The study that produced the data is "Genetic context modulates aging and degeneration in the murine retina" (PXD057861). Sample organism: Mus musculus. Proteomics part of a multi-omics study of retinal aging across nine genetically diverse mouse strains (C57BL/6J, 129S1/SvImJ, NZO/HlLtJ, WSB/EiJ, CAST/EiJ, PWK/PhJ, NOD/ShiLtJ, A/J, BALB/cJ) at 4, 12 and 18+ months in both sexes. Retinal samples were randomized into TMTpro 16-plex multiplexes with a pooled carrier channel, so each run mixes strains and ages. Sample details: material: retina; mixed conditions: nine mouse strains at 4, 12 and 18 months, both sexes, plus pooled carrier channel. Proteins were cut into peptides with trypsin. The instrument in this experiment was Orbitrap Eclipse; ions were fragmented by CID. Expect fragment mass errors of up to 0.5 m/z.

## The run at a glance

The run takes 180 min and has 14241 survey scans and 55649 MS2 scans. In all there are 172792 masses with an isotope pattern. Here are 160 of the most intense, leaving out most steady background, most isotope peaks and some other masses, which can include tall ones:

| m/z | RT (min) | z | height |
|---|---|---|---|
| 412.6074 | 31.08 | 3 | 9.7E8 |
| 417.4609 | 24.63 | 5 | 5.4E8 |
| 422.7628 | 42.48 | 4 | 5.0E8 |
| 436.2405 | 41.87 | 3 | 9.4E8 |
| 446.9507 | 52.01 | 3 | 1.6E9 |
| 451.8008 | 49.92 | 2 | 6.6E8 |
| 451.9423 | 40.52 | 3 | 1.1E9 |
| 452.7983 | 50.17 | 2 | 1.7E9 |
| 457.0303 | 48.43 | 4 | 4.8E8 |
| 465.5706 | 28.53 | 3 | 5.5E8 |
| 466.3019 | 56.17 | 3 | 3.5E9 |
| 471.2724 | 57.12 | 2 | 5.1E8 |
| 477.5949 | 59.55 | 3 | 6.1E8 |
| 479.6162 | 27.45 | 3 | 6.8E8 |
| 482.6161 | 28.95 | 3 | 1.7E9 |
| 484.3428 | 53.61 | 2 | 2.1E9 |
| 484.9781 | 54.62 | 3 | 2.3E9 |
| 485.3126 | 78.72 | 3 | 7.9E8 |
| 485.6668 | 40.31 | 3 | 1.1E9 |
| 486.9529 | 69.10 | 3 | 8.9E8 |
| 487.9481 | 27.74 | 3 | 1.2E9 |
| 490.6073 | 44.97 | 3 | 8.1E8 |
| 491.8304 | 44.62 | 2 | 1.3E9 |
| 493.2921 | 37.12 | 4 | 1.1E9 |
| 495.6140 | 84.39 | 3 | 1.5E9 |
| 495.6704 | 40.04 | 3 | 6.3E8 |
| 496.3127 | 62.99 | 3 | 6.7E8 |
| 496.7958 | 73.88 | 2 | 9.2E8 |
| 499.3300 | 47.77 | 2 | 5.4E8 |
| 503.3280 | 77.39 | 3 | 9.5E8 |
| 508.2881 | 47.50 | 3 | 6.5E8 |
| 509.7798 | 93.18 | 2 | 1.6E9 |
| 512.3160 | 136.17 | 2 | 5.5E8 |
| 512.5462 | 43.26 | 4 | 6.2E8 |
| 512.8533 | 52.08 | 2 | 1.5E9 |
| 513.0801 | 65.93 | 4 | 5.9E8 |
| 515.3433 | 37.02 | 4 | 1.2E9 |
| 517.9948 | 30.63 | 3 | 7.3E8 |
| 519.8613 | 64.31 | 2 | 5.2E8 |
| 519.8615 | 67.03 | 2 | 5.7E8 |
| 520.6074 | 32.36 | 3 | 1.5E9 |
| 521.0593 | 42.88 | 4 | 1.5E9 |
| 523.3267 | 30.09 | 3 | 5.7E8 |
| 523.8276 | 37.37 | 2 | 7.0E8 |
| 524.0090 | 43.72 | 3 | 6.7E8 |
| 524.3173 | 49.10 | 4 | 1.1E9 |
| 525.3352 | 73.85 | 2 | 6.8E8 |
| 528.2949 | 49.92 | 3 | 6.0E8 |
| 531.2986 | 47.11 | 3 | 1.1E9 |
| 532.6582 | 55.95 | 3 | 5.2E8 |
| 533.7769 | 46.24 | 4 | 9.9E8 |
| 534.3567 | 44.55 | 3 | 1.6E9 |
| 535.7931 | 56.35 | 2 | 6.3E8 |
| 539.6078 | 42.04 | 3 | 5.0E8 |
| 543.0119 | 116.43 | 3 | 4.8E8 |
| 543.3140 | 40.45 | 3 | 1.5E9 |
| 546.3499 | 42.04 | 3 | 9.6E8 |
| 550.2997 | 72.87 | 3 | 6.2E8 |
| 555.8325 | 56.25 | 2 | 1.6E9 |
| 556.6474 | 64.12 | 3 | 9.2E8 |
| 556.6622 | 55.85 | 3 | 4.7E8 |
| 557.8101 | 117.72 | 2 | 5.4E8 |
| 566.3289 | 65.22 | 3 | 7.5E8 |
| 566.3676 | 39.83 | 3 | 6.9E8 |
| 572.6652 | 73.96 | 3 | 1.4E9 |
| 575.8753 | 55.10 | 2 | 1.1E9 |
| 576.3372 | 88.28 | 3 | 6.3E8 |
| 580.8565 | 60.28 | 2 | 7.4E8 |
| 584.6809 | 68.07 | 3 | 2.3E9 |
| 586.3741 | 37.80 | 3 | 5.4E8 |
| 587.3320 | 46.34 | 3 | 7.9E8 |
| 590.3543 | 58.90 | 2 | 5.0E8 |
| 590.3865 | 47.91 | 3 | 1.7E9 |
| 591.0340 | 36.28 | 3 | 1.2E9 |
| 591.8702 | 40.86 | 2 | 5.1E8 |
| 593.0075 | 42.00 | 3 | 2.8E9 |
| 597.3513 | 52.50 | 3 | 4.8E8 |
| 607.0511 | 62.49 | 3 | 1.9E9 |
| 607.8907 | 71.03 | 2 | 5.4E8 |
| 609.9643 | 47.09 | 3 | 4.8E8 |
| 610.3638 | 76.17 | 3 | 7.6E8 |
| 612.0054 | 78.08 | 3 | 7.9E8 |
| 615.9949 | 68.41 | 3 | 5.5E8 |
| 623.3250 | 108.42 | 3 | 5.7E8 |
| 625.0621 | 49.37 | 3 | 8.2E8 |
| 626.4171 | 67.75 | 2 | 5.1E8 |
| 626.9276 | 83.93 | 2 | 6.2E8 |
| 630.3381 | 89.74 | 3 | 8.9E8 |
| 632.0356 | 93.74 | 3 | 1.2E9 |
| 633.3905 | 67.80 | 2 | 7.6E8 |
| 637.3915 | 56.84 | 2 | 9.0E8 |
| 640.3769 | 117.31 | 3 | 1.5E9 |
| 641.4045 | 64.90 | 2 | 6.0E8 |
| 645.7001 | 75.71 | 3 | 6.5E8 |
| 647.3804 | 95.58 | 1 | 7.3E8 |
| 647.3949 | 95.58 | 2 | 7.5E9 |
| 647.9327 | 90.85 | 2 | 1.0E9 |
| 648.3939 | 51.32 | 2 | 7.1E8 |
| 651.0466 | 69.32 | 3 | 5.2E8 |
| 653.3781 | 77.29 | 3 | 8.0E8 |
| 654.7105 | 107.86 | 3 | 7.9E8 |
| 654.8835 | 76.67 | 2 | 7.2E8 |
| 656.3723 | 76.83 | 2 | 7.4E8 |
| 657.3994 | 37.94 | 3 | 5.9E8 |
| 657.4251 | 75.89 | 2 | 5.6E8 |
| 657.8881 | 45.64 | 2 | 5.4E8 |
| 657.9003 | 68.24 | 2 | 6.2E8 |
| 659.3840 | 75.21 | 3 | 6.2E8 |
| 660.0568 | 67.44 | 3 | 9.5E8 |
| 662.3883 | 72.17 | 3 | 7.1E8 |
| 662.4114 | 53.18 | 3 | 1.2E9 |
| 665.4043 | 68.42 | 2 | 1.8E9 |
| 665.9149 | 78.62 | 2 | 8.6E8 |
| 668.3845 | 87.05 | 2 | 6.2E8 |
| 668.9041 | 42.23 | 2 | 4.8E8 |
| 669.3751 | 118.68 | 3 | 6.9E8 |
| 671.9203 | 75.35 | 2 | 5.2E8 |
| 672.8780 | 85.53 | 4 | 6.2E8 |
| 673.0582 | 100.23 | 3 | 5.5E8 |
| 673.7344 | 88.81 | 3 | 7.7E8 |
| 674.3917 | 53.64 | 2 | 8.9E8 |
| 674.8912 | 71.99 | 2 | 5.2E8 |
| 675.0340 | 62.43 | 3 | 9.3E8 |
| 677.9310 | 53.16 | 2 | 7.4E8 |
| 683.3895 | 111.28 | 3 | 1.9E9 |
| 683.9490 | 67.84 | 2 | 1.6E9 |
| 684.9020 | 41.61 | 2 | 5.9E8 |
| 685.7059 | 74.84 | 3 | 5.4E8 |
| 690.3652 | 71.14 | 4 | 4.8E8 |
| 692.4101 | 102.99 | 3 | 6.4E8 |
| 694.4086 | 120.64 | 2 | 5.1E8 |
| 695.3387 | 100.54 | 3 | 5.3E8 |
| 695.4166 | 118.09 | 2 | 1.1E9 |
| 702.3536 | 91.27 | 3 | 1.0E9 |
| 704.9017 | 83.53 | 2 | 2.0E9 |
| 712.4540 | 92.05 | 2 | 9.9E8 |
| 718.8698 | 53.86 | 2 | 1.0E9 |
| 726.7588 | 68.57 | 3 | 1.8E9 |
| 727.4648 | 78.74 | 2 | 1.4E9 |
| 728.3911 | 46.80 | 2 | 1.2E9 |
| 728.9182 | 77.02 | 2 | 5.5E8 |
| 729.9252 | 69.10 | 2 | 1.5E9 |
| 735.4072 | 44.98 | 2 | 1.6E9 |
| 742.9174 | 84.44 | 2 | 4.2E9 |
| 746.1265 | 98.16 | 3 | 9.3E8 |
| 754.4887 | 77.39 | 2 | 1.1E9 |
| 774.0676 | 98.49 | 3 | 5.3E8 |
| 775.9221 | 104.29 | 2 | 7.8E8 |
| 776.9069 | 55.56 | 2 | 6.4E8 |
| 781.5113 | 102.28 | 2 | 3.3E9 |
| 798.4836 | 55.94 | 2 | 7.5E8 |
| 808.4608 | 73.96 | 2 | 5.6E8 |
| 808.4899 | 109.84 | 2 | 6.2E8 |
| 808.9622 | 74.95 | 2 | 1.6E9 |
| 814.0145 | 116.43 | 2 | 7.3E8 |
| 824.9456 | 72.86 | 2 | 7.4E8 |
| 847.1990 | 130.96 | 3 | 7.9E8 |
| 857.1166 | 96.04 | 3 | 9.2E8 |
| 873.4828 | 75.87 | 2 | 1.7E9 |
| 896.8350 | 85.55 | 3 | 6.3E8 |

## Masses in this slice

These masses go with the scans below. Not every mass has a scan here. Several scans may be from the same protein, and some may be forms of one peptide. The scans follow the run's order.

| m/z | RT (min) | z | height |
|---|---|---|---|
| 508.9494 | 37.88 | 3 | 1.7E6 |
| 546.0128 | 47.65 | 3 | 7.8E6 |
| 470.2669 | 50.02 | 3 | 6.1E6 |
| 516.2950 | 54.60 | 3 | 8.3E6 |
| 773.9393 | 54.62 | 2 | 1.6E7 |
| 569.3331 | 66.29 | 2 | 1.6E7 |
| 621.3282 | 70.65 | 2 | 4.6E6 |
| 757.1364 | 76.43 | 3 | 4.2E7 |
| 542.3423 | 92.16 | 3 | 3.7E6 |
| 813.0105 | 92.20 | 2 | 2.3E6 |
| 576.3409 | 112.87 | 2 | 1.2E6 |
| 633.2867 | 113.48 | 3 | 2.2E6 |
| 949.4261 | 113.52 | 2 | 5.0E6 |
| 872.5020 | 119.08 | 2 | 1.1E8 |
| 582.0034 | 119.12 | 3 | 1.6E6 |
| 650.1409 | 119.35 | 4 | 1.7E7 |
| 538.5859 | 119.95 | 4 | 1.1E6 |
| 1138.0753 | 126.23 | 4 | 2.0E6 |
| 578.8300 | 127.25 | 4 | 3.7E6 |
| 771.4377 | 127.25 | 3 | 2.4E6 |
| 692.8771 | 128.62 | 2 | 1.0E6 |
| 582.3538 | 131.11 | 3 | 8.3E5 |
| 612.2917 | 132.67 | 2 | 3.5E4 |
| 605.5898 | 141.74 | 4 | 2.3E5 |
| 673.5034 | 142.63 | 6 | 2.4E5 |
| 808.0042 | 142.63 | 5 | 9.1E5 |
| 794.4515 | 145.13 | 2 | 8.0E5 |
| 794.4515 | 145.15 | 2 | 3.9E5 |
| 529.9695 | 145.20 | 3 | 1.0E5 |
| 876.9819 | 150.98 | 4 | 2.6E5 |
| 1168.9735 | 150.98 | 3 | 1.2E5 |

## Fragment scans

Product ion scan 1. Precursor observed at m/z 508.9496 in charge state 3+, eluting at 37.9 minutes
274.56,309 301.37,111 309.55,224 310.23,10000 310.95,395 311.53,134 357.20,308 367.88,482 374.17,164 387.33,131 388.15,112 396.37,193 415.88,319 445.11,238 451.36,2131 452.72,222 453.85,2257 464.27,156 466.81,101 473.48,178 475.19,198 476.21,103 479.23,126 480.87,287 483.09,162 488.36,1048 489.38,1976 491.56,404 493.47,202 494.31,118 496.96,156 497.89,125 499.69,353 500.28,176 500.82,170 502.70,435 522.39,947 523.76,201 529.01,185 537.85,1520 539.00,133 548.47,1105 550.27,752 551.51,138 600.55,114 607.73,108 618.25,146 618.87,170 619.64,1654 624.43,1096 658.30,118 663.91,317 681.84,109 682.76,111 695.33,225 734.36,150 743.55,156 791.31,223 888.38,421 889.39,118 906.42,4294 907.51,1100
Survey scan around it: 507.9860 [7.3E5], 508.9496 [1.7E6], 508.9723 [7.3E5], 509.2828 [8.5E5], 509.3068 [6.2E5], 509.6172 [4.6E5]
Fragment assignments: 451.36 -> y1; 522.39 -> y2; 310.23 -> y3^2; 488.36 -> y7^2; 550.27 -> b5; 906.42 -> b9; 453.85 -> b9^2; 537.85 -> b11^2; 888.38 -> b9-18; 889.39 -> b9-18 isotope; 907.51 -> b9 isotope
Proposed peptides:
1. VHLAEPSGDPAK[TMTpro] - confident, 98%
Protein: 14 kDa phosphohistidine phosphatase (Phpt1, Q9DAK9)

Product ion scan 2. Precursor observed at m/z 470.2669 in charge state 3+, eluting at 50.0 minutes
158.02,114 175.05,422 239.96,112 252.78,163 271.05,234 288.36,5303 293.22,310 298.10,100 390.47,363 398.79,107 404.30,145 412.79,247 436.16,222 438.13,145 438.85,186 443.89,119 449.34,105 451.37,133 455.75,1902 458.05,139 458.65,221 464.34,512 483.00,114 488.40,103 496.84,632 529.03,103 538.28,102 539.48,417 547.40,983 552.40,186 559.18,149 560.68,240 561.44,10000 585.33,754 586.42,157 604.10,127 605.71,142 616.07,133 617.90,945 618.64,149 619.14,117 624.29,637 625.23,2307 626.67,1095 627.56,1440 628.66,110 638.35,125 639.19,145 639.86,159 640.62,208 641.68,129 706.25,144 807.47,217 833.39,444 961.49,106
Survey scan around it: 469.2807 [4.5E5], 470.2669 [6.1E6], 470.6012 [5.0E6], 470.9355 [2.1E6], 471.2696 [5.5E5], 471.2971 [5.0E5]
Fragment assignments: 175.05 -> y1; 288.36 -> y2; 585.33 -> y5; 293.22 -> y5^2; 833.39 -> y7; 412.79 -> b4^2; 496.84 -> b6^2; 561.44 -> b7^2; 617.90 -> b8^2; 271.05 -> y2-17; 807.47 -> b4-17; 464.34 -> p-18^3; 586.42 -> y5 isotope
Proposed peptides:
1. [TMTpro]-RDFTPAELR - confident, 99%
Protein: Membrane-associated progesterone receptor component 1 (Pgrmc1, O55022)

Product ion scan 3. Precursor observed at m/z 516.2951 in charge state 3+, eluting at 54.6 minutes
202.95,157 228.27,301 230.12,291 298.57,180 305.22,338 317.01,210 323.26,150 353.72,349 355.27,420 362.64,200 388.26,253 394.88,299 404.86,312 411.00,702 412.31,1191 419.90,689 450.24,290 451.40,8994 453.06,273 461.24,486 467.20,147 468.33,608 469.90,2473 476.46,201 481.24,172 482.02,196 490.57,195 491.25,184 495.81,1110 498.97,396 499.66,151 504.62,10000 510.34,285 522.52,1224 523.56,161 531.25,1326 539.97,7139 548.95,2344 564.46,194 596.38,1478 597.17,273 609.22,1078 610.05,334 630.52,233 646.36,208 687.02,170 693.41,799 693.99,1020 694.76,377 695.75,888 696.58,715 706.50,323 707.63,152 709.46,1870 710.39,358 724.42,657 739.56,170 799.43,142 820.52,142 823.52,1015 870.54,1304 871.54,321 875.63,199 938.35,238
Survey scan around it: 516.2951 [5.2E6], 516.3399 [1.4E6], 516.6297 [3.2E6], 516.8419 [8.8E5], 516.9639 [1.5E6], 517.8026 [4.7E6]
Fragment assignments: 451.40 -> y1; 522.52 -> y2; 305.22 -> y3^2; 724.42 -> y4; 419.90 -> y5^2; 476.46 -> y6^2; 468.33 -> b1; 596.38 -> b2; 709.46 -> b3; 823.52 -> b4; 412.31 -> b4^2; 469.90 -> b5^2; 548.95 -> b7^2; 531.25 -> y7-18^2; 504.62 -> b6-18^2; 539.97 -> b7-18^2; 523.56 -> y2 isotope; 710.39 -> b3 isotope
Proposed peptides:
1. [TMTpro]-YQLNDSAK[TMTpro] - confident, 99%
Protein: Guanine nucleotide-binding protein G(o) subunit alpha (Gnao1, P18872)

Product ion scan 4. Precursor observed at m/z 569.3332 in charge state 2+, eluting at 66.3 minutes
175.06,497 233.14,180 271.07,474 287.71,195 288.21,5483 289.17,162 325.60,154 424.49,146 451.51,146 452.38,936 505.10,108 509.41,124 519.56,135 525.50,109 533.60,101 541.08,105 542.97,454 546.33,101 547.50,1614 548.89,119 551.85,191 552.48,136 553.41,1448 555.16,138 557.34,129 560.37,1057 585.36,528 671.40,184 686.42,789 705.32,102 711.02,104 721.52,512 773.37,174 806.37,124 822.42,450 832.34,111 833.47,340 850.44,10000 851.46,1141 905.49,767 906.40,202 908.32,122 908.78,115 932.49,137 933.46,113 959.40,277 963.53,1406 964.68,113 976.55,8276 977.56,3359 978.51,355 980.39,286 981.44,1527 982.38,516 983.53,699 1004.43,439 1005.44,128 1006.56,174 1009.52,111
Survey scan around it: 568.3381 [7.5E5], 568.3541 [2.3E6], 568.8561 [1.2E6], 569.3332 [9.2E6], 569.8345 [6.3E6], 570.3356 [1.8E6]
Relative to scan 2, this peptide measures about 271.13 Da lighter. Recurring here: that scan's y1, y2 and y5.
Fragment assignments: 175.06 -> y1; 288.21 -> y2; 585.36 -> y5; 686.42 -> y6; 452.38 -> b1; 553.41 -> b2; 721.52 -> b4; 850.44 -> b5; 963.53 -> b6; 271.07 -> y2-17; 833.47 -> b5-17; 822.42 -> a5; 560.37 -> p-18^2; 851.46 -> b5 isotope; 964.68 -> b6 isotope
Proposed peptides:
1. [TMTpro]-FTPAELR - fairly confident, 95%
Protein: Membrane-associated progesterone receptor component 1 (Pgrmc1, O55022)

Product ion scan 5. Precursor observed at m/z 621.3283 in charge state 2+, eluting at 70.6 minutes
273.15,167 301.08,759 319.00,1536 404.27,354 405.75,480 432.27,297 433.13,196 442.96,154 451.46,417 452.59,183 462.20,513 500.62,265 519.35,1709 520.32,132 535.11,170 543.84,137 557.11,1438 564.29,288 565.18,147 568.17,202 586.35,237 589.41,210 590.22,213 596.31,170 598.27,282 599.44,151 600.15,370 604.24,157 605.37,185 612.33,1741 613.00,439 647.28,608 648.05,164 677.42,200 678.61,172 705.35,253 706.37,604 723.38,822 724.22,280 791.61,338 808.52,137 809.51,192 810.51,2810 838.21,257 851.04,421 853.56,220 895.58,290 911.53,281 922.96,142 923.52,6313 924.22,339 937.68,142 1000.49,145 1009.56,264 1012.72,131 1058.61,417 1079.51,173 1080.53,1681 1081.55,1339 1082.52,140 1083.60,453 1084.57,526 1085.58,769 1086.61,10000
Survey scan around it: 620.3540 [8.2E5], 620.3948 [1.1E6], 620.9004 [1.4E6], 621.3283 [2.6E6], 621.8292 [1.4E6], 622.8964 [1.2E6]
Fragment assignments: 319.00 -> y2; 432.27 -> y3; 723.38 -> y5; 404.27 -> b1; 519.35 -> b2; 647.28 -> b3; 810.51 -> b4; 923.52 -> b5; 1086.61 -> b6; 301.08 -> y2-18; 705.35 -> y5-18; 706.37 -> y5-17; 895.58 -> a5; 1058.61 -> a6; 612.33 -> p-18^2; 520.32 -> b2 isotope; 724.22 -> y5 isotope
Proposed peptides:
1. [TMTpro]-VDQYLYH - confident, 99%
Protein: Hexokinase-2 (Hk2, O08528) (or a close relative)

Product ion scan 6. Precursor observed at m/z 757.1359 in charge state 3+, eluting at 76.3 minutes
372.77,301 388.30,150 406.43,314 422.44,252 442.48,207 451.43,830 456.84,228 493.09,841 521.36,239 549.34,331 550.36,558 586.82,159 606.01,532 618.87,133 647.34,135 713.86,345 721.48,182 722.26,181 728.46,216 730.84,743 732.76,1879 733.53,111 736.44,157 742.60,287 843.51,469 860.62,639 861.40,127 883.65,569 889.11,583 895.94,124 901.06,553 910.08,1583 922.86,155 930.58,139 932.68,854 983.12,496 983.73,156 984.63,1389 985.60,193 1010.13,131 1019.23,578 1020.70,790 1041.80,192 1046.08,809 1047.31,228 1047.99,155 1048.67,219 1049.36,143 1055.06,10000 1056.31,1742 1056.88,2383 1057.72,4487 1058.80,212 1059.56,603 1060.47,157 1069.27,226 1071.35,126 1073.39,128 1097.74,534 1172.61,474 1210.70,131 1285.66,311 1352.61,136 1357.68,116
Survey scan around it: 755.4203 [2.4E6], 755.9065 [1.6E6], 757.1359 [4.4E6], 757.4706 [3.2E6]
Fragment assignments: 451.43 -> y1; 910.08 -> b12^2; 549.34 -> b8-18^2; 901.06 -> b12-18^2
Proposed peptides:
1. [TMTpro]-VVHVN[Deamidated]GFGK[TMTpro]ITGK[TMTpro] - doubtful, 30%
2. [TMTpro]-VVHVNGFGK[TMTpro]ITGK[TMTpro] at M+1 - doubtful, 5%
The 1 Da shift has two readings: isotope or deamidation.
Protein: Dihydrolipoyl dehydrogenase, mitochondrial (Dld, O08749), if the peptide is right

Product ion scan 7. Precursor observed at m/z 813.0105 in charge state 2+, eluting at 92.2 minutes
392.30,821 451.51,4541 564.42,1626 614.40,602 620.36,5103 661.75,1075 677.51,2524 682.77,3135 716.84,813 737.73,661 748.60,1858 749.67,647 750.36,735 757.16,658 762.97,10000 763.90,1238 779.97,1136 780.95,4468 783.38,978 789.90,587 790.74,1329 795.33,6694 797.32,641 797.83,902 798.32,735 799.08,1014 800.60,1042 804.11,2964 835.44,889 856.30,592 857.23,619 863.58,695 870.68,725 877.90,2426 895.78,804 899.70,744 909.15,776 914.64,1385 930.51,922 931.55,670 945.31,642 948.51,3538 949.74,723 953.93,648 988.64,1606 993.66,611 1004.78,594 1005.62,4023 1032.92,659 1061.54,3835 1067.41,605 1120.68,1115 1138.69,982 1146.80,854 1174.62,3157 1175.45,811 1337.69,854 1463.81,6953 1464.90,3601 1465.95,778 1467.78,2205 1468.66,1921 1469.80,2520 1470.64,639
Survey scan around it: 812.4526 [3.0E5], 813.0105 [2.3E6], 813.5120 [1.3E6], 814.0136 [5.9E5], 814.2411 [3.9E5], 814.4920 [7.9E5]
Fragment assignments: 451.51 -> y1; 564.42 -> y2; 677.51 -> y3; 790.74 -> y4; 1005.62 -> y6; 1120.68 -> y7; 392.30 -> b1; 620.36 -> b3; 748.60 -> b4; 835.44 -> b5; 948.51 -> b6; 1061.54 -> b7; 1174.62 -> b8; 988.64 -> y6-17; 930.51 -> b6-18; 1146.80 -> a8; 804.11 -> p-18^2; 749.67 -> b4 isotope; 1175.45 -> b8 isotope
Proposed peptides:
1. [TMTpro]-SLDQSILLK[TMTpro] - confident, 99%
Protein: Hexokinase-2 (Hk2, O08528)

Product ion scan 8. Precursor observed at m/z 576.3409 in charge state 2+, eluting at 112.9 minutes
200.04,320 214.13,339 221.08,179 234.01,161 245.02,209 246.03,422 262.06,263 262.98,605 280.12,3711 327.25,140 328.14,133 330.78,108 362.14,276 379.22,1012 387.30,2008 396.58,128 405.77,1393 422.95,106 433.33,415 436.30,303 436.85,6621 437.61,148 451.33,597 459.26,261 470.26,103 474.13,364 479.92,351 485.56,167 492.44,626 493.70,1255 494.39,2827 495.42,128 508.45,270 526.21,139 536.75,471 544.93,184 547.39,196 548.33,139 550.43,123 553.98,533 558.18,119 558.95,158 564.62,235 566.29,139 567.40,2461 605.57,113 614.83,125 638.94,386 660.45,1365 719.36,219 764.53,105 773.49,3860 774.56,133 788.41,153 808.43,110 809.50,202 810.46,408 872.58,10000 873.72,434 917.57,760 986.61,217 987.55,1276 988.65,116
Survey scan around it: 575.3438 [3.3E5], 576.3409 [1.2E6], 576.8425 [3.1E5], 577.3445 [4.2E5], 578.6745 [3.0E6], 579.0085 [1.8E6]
Fragment assignments: 280.12 -> y2; 379.22 -> y3; 492.44 -> y4; 719.36 -> y7; 433.33 -> b1; 660.45 -> b4; 773.49 -> b5; 872.58 -> b6; 986.61 -> b7; 262.06 -> y2-18; 362.14 -> y3-17; 567.40 -> p-18^2; 774.56 -> b5 isotope; 873.72 -> b6 isotope
Proposed peptides:
1. [TMTpro]-QGGLLVNF - confident, 99%
Protein: Cullin-associated NEDD8-dissociated protein 1 (Cand1, Q6ZQ38)

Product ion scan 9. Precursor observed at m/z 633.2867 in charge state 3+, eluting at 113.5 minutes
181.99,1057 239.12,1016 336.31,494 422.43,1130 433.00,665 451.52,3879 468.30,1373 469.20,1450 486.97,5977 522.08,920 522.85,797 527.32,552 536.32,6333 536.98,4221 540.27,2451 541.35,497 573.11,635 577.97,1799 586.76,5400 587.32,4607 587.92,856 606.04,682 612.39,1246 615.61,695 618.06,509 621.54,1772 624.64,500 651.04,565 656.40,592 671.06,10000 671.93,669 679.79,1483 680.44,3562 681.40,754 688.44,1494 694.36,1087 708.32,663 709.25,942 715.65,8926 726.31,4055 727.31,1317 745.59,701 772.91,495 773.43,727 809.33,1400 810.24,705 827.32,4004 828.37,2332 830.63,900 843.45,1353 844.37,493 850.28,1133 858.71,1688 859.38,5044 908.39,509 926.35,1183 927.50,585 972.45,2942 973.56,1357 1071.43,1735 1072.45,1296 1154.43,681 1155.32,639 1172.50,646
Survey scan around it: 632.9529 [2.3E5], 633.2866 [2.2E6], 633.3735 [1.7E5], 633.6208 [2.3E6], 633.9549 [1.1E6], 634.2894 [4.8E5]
Fragment assignments: 181.99 -> y1; 239.12 -> y2; 469.20 -> y4; 540.27 -> y5; 726.31 -> y6; 827.32 -> y7; 926.35 -> y8; 468.30 -> b1; 843.45 -> b4; 422.43 -> b4^2; 972.45 -> b5; 486.97 -> b5^2; 1071.43 -> b6; 536.32 -> b6^2; 1172.50 -> b7; 586.76 -> b7^2; 679.79 -> b8^2; 715.65 -> b9^2; 772.91 -> b10^2; 830.63 -> b11^2; 859.38 -> b12^2; 708.32 -> y6-18; 809.33 -> y7-18; 908.39 -> y8-18; 527.32 -> b6-18^2; 577.97 -> b7-18^2; 671.06 -> b8-18^2; 541.35 -> y5 isotope; 727.31 -> y6 isotope; 810.24 -> y7-18 isotope; 828.37 -> y7 isotope; 844.37 -> b4 isotope; 927.50 -> y8 isotope; 973.56 -> b5 isotope; 1072.45 -> b6 isotope
Proposed peptides:
1. [TMTpro]-YPDYEVTWADDGY - confident, 99%
Protein: 14 kDa phosphohistidine phosphatase (Phpt1, Q9DAK9)

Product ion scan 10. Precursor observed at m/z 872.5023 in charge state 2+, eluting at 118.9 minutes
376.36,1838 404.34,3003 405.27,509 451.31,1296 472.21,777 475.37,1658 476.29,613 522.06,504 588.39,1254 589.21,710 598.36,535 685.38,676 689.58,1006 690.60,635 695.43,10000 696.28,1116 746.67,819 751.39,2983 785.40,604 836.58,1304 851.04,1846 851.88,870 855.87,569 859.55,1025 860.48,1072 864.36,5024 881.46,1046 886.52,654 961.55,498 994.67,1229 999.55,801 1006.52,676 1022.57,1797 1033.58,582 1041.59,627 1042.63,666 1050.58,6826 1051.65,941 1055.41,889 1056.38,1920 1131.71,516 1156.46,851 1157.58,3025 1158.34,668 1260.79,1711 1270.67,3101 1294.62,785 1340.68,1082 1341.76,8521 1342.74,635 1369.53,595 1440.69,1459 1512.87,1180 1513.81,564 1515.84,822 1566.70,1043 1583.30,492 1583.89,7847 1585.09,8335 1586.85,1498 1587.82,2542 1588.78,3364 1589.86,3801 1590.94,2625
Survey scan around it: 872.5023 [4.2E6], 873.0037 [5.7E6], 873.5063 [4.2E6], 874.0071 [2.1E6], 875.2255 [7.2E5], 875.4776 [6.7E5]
Fragment assignments: 685.38 -> y5; 1055.41 -> y9; 1156.46 -> y10; 1340.68 -> y12; 404.34 -> b1; 475.37 -> b2; 588.39 -> b3; 689.58 -> b4; 746.67 -> b5; 859.55 -> b6; 1041.59 -> b8-18; 376.36 -> a1; 864.36 -> p-17^2; 405.27 -> b1 isotope; 476.29 -> b2 isotope
Proposed peptides:
1. [TMTpro]-VALTGLTVAEYFR - fairly confident, 90%
Protein: ATP synthase F(1) complex catalytic subunit beta, mitochondrial (Atp5f1b, P56480)

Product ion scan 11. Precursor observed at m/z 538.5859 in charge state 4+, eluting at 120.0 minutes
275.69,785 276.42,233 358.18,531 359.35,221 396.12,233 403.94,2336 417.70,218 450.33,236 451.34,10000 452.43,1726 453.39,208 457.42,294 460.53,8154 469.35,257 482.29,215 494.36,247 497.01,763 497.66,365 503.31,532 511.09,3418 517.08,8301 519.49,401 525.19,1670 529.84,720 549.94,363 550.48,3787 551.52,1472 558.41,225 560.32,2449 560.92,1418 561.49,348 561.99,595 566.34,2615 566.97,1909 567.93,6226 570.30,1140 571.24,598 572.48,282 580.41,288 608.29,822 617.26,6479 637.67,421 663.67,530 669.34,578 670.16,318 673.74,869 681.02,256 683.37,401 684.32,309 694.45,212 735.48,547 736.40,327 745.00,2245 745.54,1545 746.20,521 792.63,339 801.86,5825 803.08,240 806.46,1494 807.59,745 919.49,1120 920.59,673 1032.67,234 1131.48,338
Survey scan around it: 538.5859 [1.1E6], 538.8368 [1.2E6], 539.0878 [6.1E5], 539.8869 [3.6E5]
Fragment assignments: 451.34 -> y1; 550.48 -> y2; 663.67 -> y3; 511.09 -> y6^2; 560.32 -> y7^2; 673.74 -> y9^2; 519.49 -> b2; 735.48 -> b4; 806.46 -> b5; 403.94 -> b5^2; 1032.67 -> b7; 517.08 -> b7^2; 566.34 -> b8^2; 681.02 -> b10^2; 745.00 -> b11^2; 801.86 -> b12^2; 460.53 -> y5^2 or b6^2; 617.26 -> y8^2 or b9^2; 919.49 -> b6 or y5; 452.43 -> y1 isotope; 551.52 -> y2 isotope; 736.40 -> b4 isotope; 807.59 -> b5 isotope
Proposed peptides:
1. [TMTpro]-ITSEALLVTQQLVK[TMTpro] - confident, 99%
Protein: Cullin-associated NEDD8-dissociated protein 1 (Cand1, Q6ZQ38)

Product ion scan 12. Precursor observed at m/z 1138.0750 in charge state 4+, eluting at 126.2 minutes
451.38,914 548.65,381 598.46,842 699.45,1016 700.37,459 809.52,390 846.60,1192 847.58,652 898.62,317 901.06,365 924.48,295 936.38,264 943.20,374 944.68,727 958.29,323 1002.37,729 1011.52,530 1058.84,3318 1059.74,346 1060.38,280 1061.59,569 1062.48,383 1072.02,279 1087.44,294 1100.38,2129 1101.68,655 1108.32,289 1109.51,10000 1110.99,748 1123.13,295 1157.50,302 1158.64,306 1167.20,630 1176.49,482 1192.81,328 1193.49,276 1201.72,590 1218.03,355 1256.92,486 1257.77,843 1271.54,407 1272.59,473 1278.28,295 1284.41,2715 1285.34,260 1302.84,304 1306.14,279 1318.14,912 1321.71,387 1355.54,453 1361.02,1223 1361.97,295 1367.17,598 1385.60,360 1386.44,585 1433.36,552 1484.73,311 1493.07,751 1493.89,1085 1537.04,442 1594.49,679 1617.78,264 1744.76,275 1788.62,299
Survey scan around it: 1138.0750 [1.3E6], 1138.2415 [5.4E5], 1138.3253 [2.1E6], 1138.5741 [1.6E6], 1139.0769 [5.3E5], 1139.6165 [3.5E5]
Fragment assignments: 451.38 -> y1; 598.46 -> y2; 699.45 -> y3; 846.60 -> y4; 1061.59 -> y6; 901.06 -> b10^2; 944.68 -> b11^2; 1058.84 -> b13^2; 1158.64 -> y7-18; 1100.38 -> b14-18^2; 700.37 -> y3 isotope; 847.58 -> y4 isotope; 1062.48 -> y6 isotope
Proposed peptides:
1. [TMTpro]-EALK[TMTpro]DEYDDLSDLTPAQQETLSDWDSQFTFK[TMTpro] at M+1 - tentative, 45%
2. [TMTpro]-EALK[TMTpro]DEYDDLSDLTPAQ[Deamidated]QETLSDWDSQFTFK[TMTpro] - doubtful, 25%
3. [TMTpro]-EALK[TMTpro]DEYDDLSDLTPAQQ[Deamidated]ETLSDWDSQFTFK[TMTpro] - doubtful, 15%
Protein: Membrane-associated progesterone receptor component 1 (Pgrmc1, O55022)

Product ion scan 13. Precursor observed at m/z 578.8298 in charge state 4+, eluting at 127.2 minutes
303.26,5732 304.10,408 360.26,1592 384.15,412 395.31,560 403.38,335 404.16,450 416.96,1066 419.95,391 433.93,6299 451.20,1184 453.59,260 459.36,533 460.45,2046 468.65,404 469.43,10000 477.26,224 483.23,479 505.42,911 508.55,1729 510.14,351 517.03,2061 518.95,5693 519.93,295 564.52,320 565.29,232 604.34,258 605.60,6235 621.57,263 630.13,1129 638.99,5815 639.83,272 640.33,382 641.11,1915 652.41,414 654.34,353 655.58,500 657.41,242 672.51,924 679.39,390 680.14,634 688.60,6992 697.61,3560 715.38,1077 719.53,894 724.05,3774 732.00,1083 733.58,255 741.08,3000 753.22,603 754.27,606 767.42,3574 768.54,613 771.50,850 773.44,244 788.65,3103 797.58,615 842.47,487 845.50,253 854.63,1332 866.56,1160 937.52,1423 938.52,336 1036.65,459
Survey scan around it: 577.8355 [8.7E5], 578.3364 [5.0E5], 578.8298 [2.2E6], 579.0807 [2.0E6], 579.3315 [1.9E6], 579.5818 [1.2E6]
Fragment assignments: 451.20 -> y1; 508.55 -> y2; 605.60 -> y3; 303.26 -> y3^2; 719.53 -> y4; 360.26 -> y4^2; 416.96 -> y5^2; 460.45 -> y6^2; 517.03 -> y7^2; 638.99 -> y9^2; 688.60 -> y10^2; 724.05 -> y11^2; 773.44 -> y12^2; 505.42 -> b2; 652.41 -> b3; 767.42 -> b4; 866.56 -> b5; 433.93 -> b5^2; 937.52 -> b6; 469.43 -> b6^2; 1036.65 -> b7; 518.95 -> b7^2; 641.11 -> b9^2; 697.61 -> b10^2; 741.08 -> b11^2; 797.58 -> b12^2; 854.63 -> b13^2; 630.13 -> y9-18^2; 732.00 -> b11-18^2; 788.65 -> b12-18^2; 715.38 -> y11-17^2 or y11-18^2; 768.54 -> b4 isotope; 938.52 -> b6 isotope
Proposed peptides:
1. [TMTpro]-TVFDVAVDELSLNPGK[TMTpro] - confident, 99%
Protein: Hexokinase-2 (Hk2, O08528)

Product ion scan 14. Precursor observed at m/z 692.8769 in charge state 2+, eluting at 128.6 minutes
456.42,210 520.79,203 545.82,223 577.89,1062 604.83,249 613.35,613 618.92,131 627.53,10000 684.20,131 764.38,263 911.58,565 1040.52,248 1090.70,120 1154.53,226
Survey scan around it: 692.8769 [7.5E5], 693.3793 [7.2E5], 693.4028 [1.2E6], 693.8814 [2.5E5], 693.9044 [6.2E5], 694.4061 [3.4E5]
Fragment assignments: 764.38 -> b4; 911.58 -> b5; 1040.52 -> b6; 1154.53 -> b7; 577.89 -> b7^2; 456.42 -> y4-18
Proposed peptides:
1. [TMTpro]-SMQLFENVI - fairly confident, 90%
Protein: Calsenilin (Kcnip3, Q9QXT8) (or a close relative)

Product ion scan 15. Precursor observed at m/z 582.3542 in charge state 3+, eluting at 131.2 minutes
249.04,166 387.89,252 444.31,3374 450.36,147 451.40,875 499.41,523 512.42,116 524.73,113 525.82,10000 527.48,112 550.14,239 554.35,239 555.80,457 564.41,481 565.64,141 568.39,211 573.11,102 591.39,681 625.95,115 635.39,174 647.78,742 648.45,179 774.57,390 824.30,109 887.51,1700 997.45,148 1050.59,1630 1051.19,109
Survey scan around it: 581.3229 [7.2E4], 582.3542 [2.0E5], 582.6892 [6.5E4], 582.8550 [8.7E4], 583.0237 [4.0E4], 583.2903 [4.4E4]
Fragment assignments: 451.40 -> y1; 564.41 -> y2; 499.41 -> b6^2; 591.39 -> b8^2; 647.78 -> b9^2
Proposed peptides:
1. [TMTpro]-PFSDFVLALK[TMTpro] - fairly confident, 90%
Protein: Mitochondrial chaperone BCS1 (Bcs1l, Q9CZP5)

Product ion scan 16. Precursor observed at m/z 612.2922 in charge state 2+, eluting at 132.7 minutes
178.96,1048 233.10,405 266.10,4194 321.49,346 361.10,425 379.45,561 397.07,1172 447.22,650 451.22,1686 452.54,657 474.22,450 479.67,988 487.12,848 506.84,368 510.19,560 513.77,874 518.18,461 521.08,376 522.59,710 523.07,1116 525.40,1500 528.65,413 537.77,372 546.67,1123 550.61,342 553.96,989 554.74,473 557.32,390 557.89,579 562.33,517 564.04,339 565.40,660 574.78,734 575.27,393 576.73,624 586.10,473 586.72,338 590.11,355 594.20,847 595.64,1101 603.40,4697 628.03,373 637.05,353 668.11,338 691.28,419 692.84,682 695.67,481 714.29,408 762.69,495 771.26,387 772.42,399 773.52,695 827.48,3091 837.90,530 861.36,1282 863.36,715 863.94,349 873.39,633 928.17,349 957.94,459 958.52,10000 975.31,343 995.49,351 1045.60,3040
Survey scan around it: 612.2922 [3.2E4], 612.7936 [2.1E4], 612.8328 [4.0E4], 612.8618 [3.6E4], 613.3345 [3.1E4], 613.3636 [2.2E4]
Fragment assignments: 178.96 -> y1; 266.10 -> y2; 397.07 -> y3; 510.19 -> y4; 772.42 -> y6; 714.29 -> b3; 827.48 -> b4; 958.52 -> b5; 1045.60 -> b6; 603.40 -> p-18^2
Proposed peptides:
1. [TMTpro]-FDFLMSC[Carbamidomethyl] - fairly confident, 95%
Protein: Sodium- and chloride-dependent GABA transporter 1 (Slc6a1, P31648)

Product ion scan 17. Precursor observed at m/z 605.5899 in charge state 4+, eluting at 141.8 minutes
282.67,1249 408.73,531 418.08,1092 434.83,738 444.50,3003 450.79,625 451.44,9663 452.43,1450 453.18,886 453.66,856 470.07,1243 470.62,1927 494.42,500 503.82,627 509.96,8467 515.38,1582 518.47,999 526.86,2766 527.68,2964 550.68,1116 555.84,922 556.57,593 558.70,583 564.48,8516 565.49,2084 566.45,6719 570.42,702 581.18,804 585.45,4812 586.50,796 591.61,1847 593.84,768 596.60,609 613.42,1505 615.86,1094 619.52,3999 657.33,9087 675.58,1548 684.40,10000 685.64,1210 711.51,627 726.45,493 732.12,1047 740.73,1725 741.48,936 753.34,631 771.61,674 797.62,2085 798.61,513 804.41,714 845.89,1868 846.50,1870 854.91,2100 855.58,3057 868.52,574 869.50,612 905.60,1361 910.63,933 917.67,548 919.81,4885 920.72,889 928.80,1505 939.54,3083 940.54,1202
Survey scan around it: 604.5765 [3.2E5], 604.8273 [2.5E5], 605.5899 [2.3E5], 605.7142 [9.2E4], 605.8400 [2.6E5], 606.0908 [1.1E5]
Fragment assignments: 451.44 -> y1; 564.48 -> y2; 711.51 -> y3; 527.68 -> y6^2; 753.34 -> b4; 868.52 -> b5; 939.54 -> b6; 591.61 -> b8^2; 740.73 -> b11^2; 804.41 -> b12^2; 854.91 -> b13^2; 928.80 -> b14^2; 919.81 -> b14-18^2 or y14^2; 452.43 -> y1 isotope; 565.49 -> y2 isotope
Proposed peptides:
1. [TMTpro]-LYGDDALENALQTFIK[TMTpro] - confident, 99%
Protein: Exportin-7 (Xpo7, Q9EPK7)

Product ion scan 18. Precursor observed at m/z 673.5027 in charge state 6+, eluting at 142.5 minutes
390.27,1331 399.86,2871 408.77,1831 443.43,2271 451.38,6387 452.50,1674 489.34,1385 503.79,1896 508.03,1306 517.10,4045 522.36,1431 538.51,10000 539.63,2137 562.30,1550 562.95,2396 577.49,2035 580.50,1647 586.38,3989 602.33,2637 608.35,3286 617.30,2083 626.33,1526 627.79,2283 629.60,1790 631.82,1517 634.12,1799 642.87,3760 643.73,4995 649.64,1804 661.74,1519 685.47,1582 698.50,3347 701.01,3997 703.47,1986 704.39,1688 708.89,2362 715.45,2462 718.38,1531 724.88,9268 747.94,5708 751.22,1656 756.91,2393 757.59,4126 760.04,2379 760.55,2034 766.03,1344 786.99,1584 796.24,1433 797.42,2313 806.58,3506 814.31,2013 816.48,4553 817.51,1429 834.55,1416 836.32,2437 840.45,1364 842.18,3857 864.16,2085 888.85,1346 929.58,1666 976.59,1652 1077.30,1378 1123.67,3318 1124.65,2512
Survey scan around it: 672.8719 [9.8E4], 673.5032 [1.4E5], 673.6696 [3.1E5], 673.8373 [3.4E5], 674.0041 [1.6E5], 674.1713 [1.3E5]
Fragment assignments: 451.38 -> y1; 538.51 -> y2; 586.38 -> y7^2; 642.87 -> y8^2; 489.34 -> b2; 602.33 -> b3; 703.47 -> b4; 816.48 -> b5; 976.59 -> b6; 1123.67 -> b7; 685.47 -> b4-18; 452.50 -> y1 isotope; 539.63 -> y2 isotope; 817.51 -> b5 isotope; 1124.65 -> b7 isotope
Proposed peptides:
1. [TMTpro]-SPLTIC[Carbamidomethyl]FPEYPGSNTYEDAAAYIQTQFESK[TMTpro] - confident, 99%
Protein: Guanine nucleotide-binding protein G(o) subunit alpha (Gnao1, P18872)

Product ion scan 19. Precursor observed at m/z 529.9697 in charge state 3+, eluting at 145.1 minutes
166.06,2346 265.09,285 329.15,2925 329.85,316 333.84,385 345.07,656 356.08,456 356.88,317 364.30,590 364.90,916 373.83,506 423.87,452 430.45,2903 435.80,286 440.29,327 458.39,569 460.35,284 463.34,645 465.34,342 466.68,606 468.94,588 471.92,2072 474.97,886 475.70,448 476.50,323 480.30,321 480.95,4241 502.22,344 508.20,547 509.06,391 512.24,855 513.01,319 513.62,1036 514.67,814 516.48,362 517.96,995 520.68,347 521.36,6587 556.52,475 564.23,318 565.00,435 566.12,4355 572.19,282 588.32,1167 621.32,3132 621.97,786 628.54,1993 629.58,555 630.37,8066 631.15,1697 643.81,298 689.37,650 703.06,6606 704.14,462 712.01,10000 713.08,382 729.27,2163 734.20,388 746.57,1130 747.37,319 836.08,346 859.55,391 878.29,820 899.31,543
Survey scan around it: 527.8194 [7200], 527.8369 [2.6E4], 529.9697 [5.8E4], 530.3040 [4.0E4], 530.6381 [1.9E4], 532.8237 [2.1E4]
Relative to scan 10, the neutral mass is about 156.10 Da lighter. Recurring here: that scan's b3, b4, b5 and b6. Shifted by that mass: scan 10's y9 to 899.31 (y8 here).
Fragment assignments: 166.06 -> y1; 329.15 -> y2; 729.27 -> y6; 899.31 -> y8; 588.32 -> b3; 689.37 -> b4; 746.57 -> b5; 859.55 -> b6; 430.45 -> b6^2; 480.95 -> b7^2; 566.12 -> b9^2; 630.37 -> b10^2; 712.01 -> b11^2; 471.92 -> b7-18^2; 521.36 -> b8-18^2; 621.32 -> b10-18^2; 703.06 -> b11-18^2
Proposed peptides:
1. [TMTpro]-VALTGLTVAEYF - fairly confident, 90%
Protein: ATP synthase F(1) complex catalytic subunit beta, mitochondrial (Atp5f1b, P56480)

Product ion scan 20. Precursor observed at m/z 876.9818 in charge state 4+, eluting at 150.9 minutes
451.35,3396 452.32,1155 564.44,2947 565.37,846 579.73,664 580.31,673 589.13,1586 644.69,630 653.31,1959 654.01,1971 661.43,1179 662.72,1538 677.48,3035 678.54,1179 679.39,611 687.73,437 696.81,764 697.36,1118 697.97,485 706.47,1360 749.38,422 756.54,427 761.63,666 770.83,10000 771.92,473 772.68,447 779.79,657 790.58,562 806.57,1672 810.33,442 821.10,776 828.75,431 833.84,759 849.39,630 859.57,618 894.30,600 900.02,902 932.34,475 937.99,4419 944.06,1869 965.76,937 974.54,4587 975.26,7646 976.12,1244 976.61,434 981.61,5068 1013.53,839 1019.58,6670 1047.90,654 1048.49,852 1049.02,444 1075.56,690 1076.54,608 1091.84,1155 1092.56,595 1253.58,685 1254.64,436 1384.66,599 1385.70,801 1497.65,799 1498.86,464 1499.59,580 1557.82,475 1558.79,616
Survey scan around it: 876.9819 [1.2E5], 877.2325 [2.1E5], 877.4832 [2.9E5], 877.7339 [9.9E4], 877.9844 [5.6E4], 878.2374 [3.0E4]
Compared with scan 7, this peptide measures about 1879.89 Da heavier. Recurring here: that scan's y1, y2, y3 and y4.
Fragment assignments: 451.35 -> y1; 564.44 -> y2; 677.48 -> y3; 790.58 -> y4; 974.54 -> y14^2; 1048.49 -> y15^2; 1091.84 -> y16^2; 661.43 -> b4; 1075.56 -> b8; 589.13 -> b9^2; 662.72 -> b10^2; 1557.82 -> b12; 859.57 -> y5-18; 965.76 -> y14-18^2; 452.32 -> y1 isotope; 565.37 -> y2 isotope; 678.54 -> y3 isotope
Proposed peptides:
1. [TMTpro]-GVSLPLGFTFSFPC[Carbamidomethyl]QQNSLDQSILLK[TMTpro] - fairly confident, 90%
Protein: Hexokinase-2 (Hk2, O08528)

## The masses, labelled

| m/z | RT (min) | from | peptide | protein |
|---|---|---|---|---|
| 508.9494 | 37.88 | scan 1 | VHLAEPSGDPAK[TMTpro] | Phpt1 |
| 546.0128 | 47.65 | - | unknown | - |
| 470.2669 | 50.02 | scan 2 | [TMTpro]-RDFTPAELR | Pgrmc1 |
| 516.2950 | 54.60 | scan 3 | [TMTpro]-YQLNDSAK[TMTpro] | Gnao1 |
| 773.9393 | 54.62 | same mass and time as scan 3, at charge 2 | [TMTpro]-YQLNDSAK[TMTpro] | Gnao1 |
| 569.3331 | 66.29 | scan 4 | [TMTpro]-FTPAELR | Pgrmc1 |
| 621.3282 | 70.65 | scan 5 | [TMTpro]-VDQYLYH | Hk2 (or a close relative) |
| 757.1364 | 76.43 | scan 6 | [TMTpro]-VVHVN[Deamidated]GFGK[TMTpro]ITGK[TMTpro] (only a guess) | Dld, if the peptide is right |
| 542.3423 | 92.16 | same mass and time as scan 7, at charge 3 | [TMTpro]-SLDQSILLK[TMTpro] | Hk2 |
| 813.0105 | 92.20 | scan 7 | [TMTpro]-SLDQSILLK[TMTpro] | Hk2 |
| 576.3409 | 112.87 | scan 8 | [TMTpro]-QGGLLVNF | Cand1 |
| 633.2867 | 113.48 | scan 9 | [TMTpro]-YPDYEVTWADDGY | Phpt1 |
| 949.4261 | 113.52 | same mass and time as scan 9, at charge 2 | [TMTpro]-YPDYEVTWADDGY | Phpt1 |
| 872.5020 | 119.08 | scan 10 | [TMTpro]-VALTGLTVAEYFR | Atp5f1b |
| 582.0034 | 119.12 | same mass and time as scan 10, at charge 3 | [TMTpro]-VALTGLTVAEYFR | Atp5f1b |
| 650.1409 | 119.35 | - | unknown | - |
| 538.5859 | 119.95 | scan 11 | [TMTpro]-ITSEALLVTQQLVK[TMTpro] | Cand1 |
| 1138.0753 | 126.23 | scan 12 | [TMTpro]-EALK[TMTpro]DEYDDLSDLTPAQQETLSDWDSQFTFK[TMTpro] at M+1 (modification uncertain) | Pgrmc1 |
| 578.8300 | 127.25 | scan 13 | [TMTpro]-TVFDVAVDELSLNPGK[TMTpro] | Hk2 |
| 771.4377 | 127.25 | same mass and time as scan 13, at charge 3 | [TMTpro]-TVFDVAVDELSLNPGK[TMTpro] | Hk2 |
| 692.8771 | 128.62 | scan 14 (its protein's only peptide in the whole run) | [TMTpro]-SMQLFENVI | Kcnip3 (or a close relative) (rests on one peptide) |
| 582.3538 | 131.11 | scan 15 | [TMTpro]-PFSDFVLALK[TMTpro] | Bcs1l |
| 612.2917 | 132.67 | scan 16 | [TMTpro]-FDFLMSC[Carbamidomethyl] | Slc6a1 |
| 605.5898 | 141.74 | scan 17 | [TMTpro]-LYGDDALENALQTFIK[TMTpro] | Xpo7 |
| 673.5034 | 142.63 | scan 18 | [TMTpro]-SPLTIC[Carbamidomethyl]FPEYPGSNTYEDAAAYIQTQFESK[TMTpro] | Gnao1 |
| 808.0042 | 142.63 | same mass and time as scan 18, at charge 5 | [TMTpro]-SPLTIC[Carbamidomethyl]FPEYPGSNTYEDAAAYIQTQFESK[TMTpro] | Gnao1 |
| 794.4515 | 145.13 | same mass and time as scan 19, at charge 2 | [TMTpro]-VALTGLTVAEYF | Atp5f1b |
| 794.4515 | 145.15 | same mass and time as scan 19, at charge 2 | [TMTpro]-VALTGLTVAEYF | Atp5f1b |
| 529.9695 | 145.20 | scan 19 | [TMTpro]-VALTGLTVAEYF | Atp5f1b |
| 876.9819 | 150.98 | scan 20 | [TMTpro]-GVSLPLGFTFSFPC[Carbamidomethyl]QQNSLDQSILLK[TMTpro] | Hk2 |
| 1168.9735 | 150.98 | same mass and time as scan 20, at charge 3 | [TMTpro]-GVSLPLGFTFSFPC[Carbamidomethyl]QQNSLDQSILLK[TMTpro] | Hk2 |

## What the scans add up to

- Scans 1 and 9: 2 peptides of 14 kDa phosphohistidine phosphatase (Phpt1, Q9DAK9). These scans cover residues 26-37 and 112-124 of its 124 residues.
- Scans 2, 4 and 12: 3 peptides of Membrane-associated progesterone receptor component 1 (Pgrmc1, O55022). These scans cover residues 71-79 and 133-163 of its 195 residues.
- Scans 3 and 18: 2 peptides of Guanine nucleotide-binding protein G(o) subunit alpha (Gnao1, P18872). These scans cover residues 147-154 and 282-311 of its 354 residues.
- Scans 5, 7, 13 and 20: 4 peptides of Hexokinase-2 (Hk2, O08528). These scans cover residues 22-28, 593-618 and 723-738 of its 917 residues. 1 of the peptides could also come from a close relative.
- Scans 8 and 11: 2 peptides of Cullin-associated NEDD8-dissociated protein 1 (Cand1, Q6ZQ38). These scans cover residues 165-172 and 535-548 of its 1230 residues.
- Scans 10 and 19: 2 peptides of ATP synthase F(1) complex catalytic subunit beta, mitochondrial (Atp5f1b, P56480). These scans cover residues 282-294 of its 529 residues.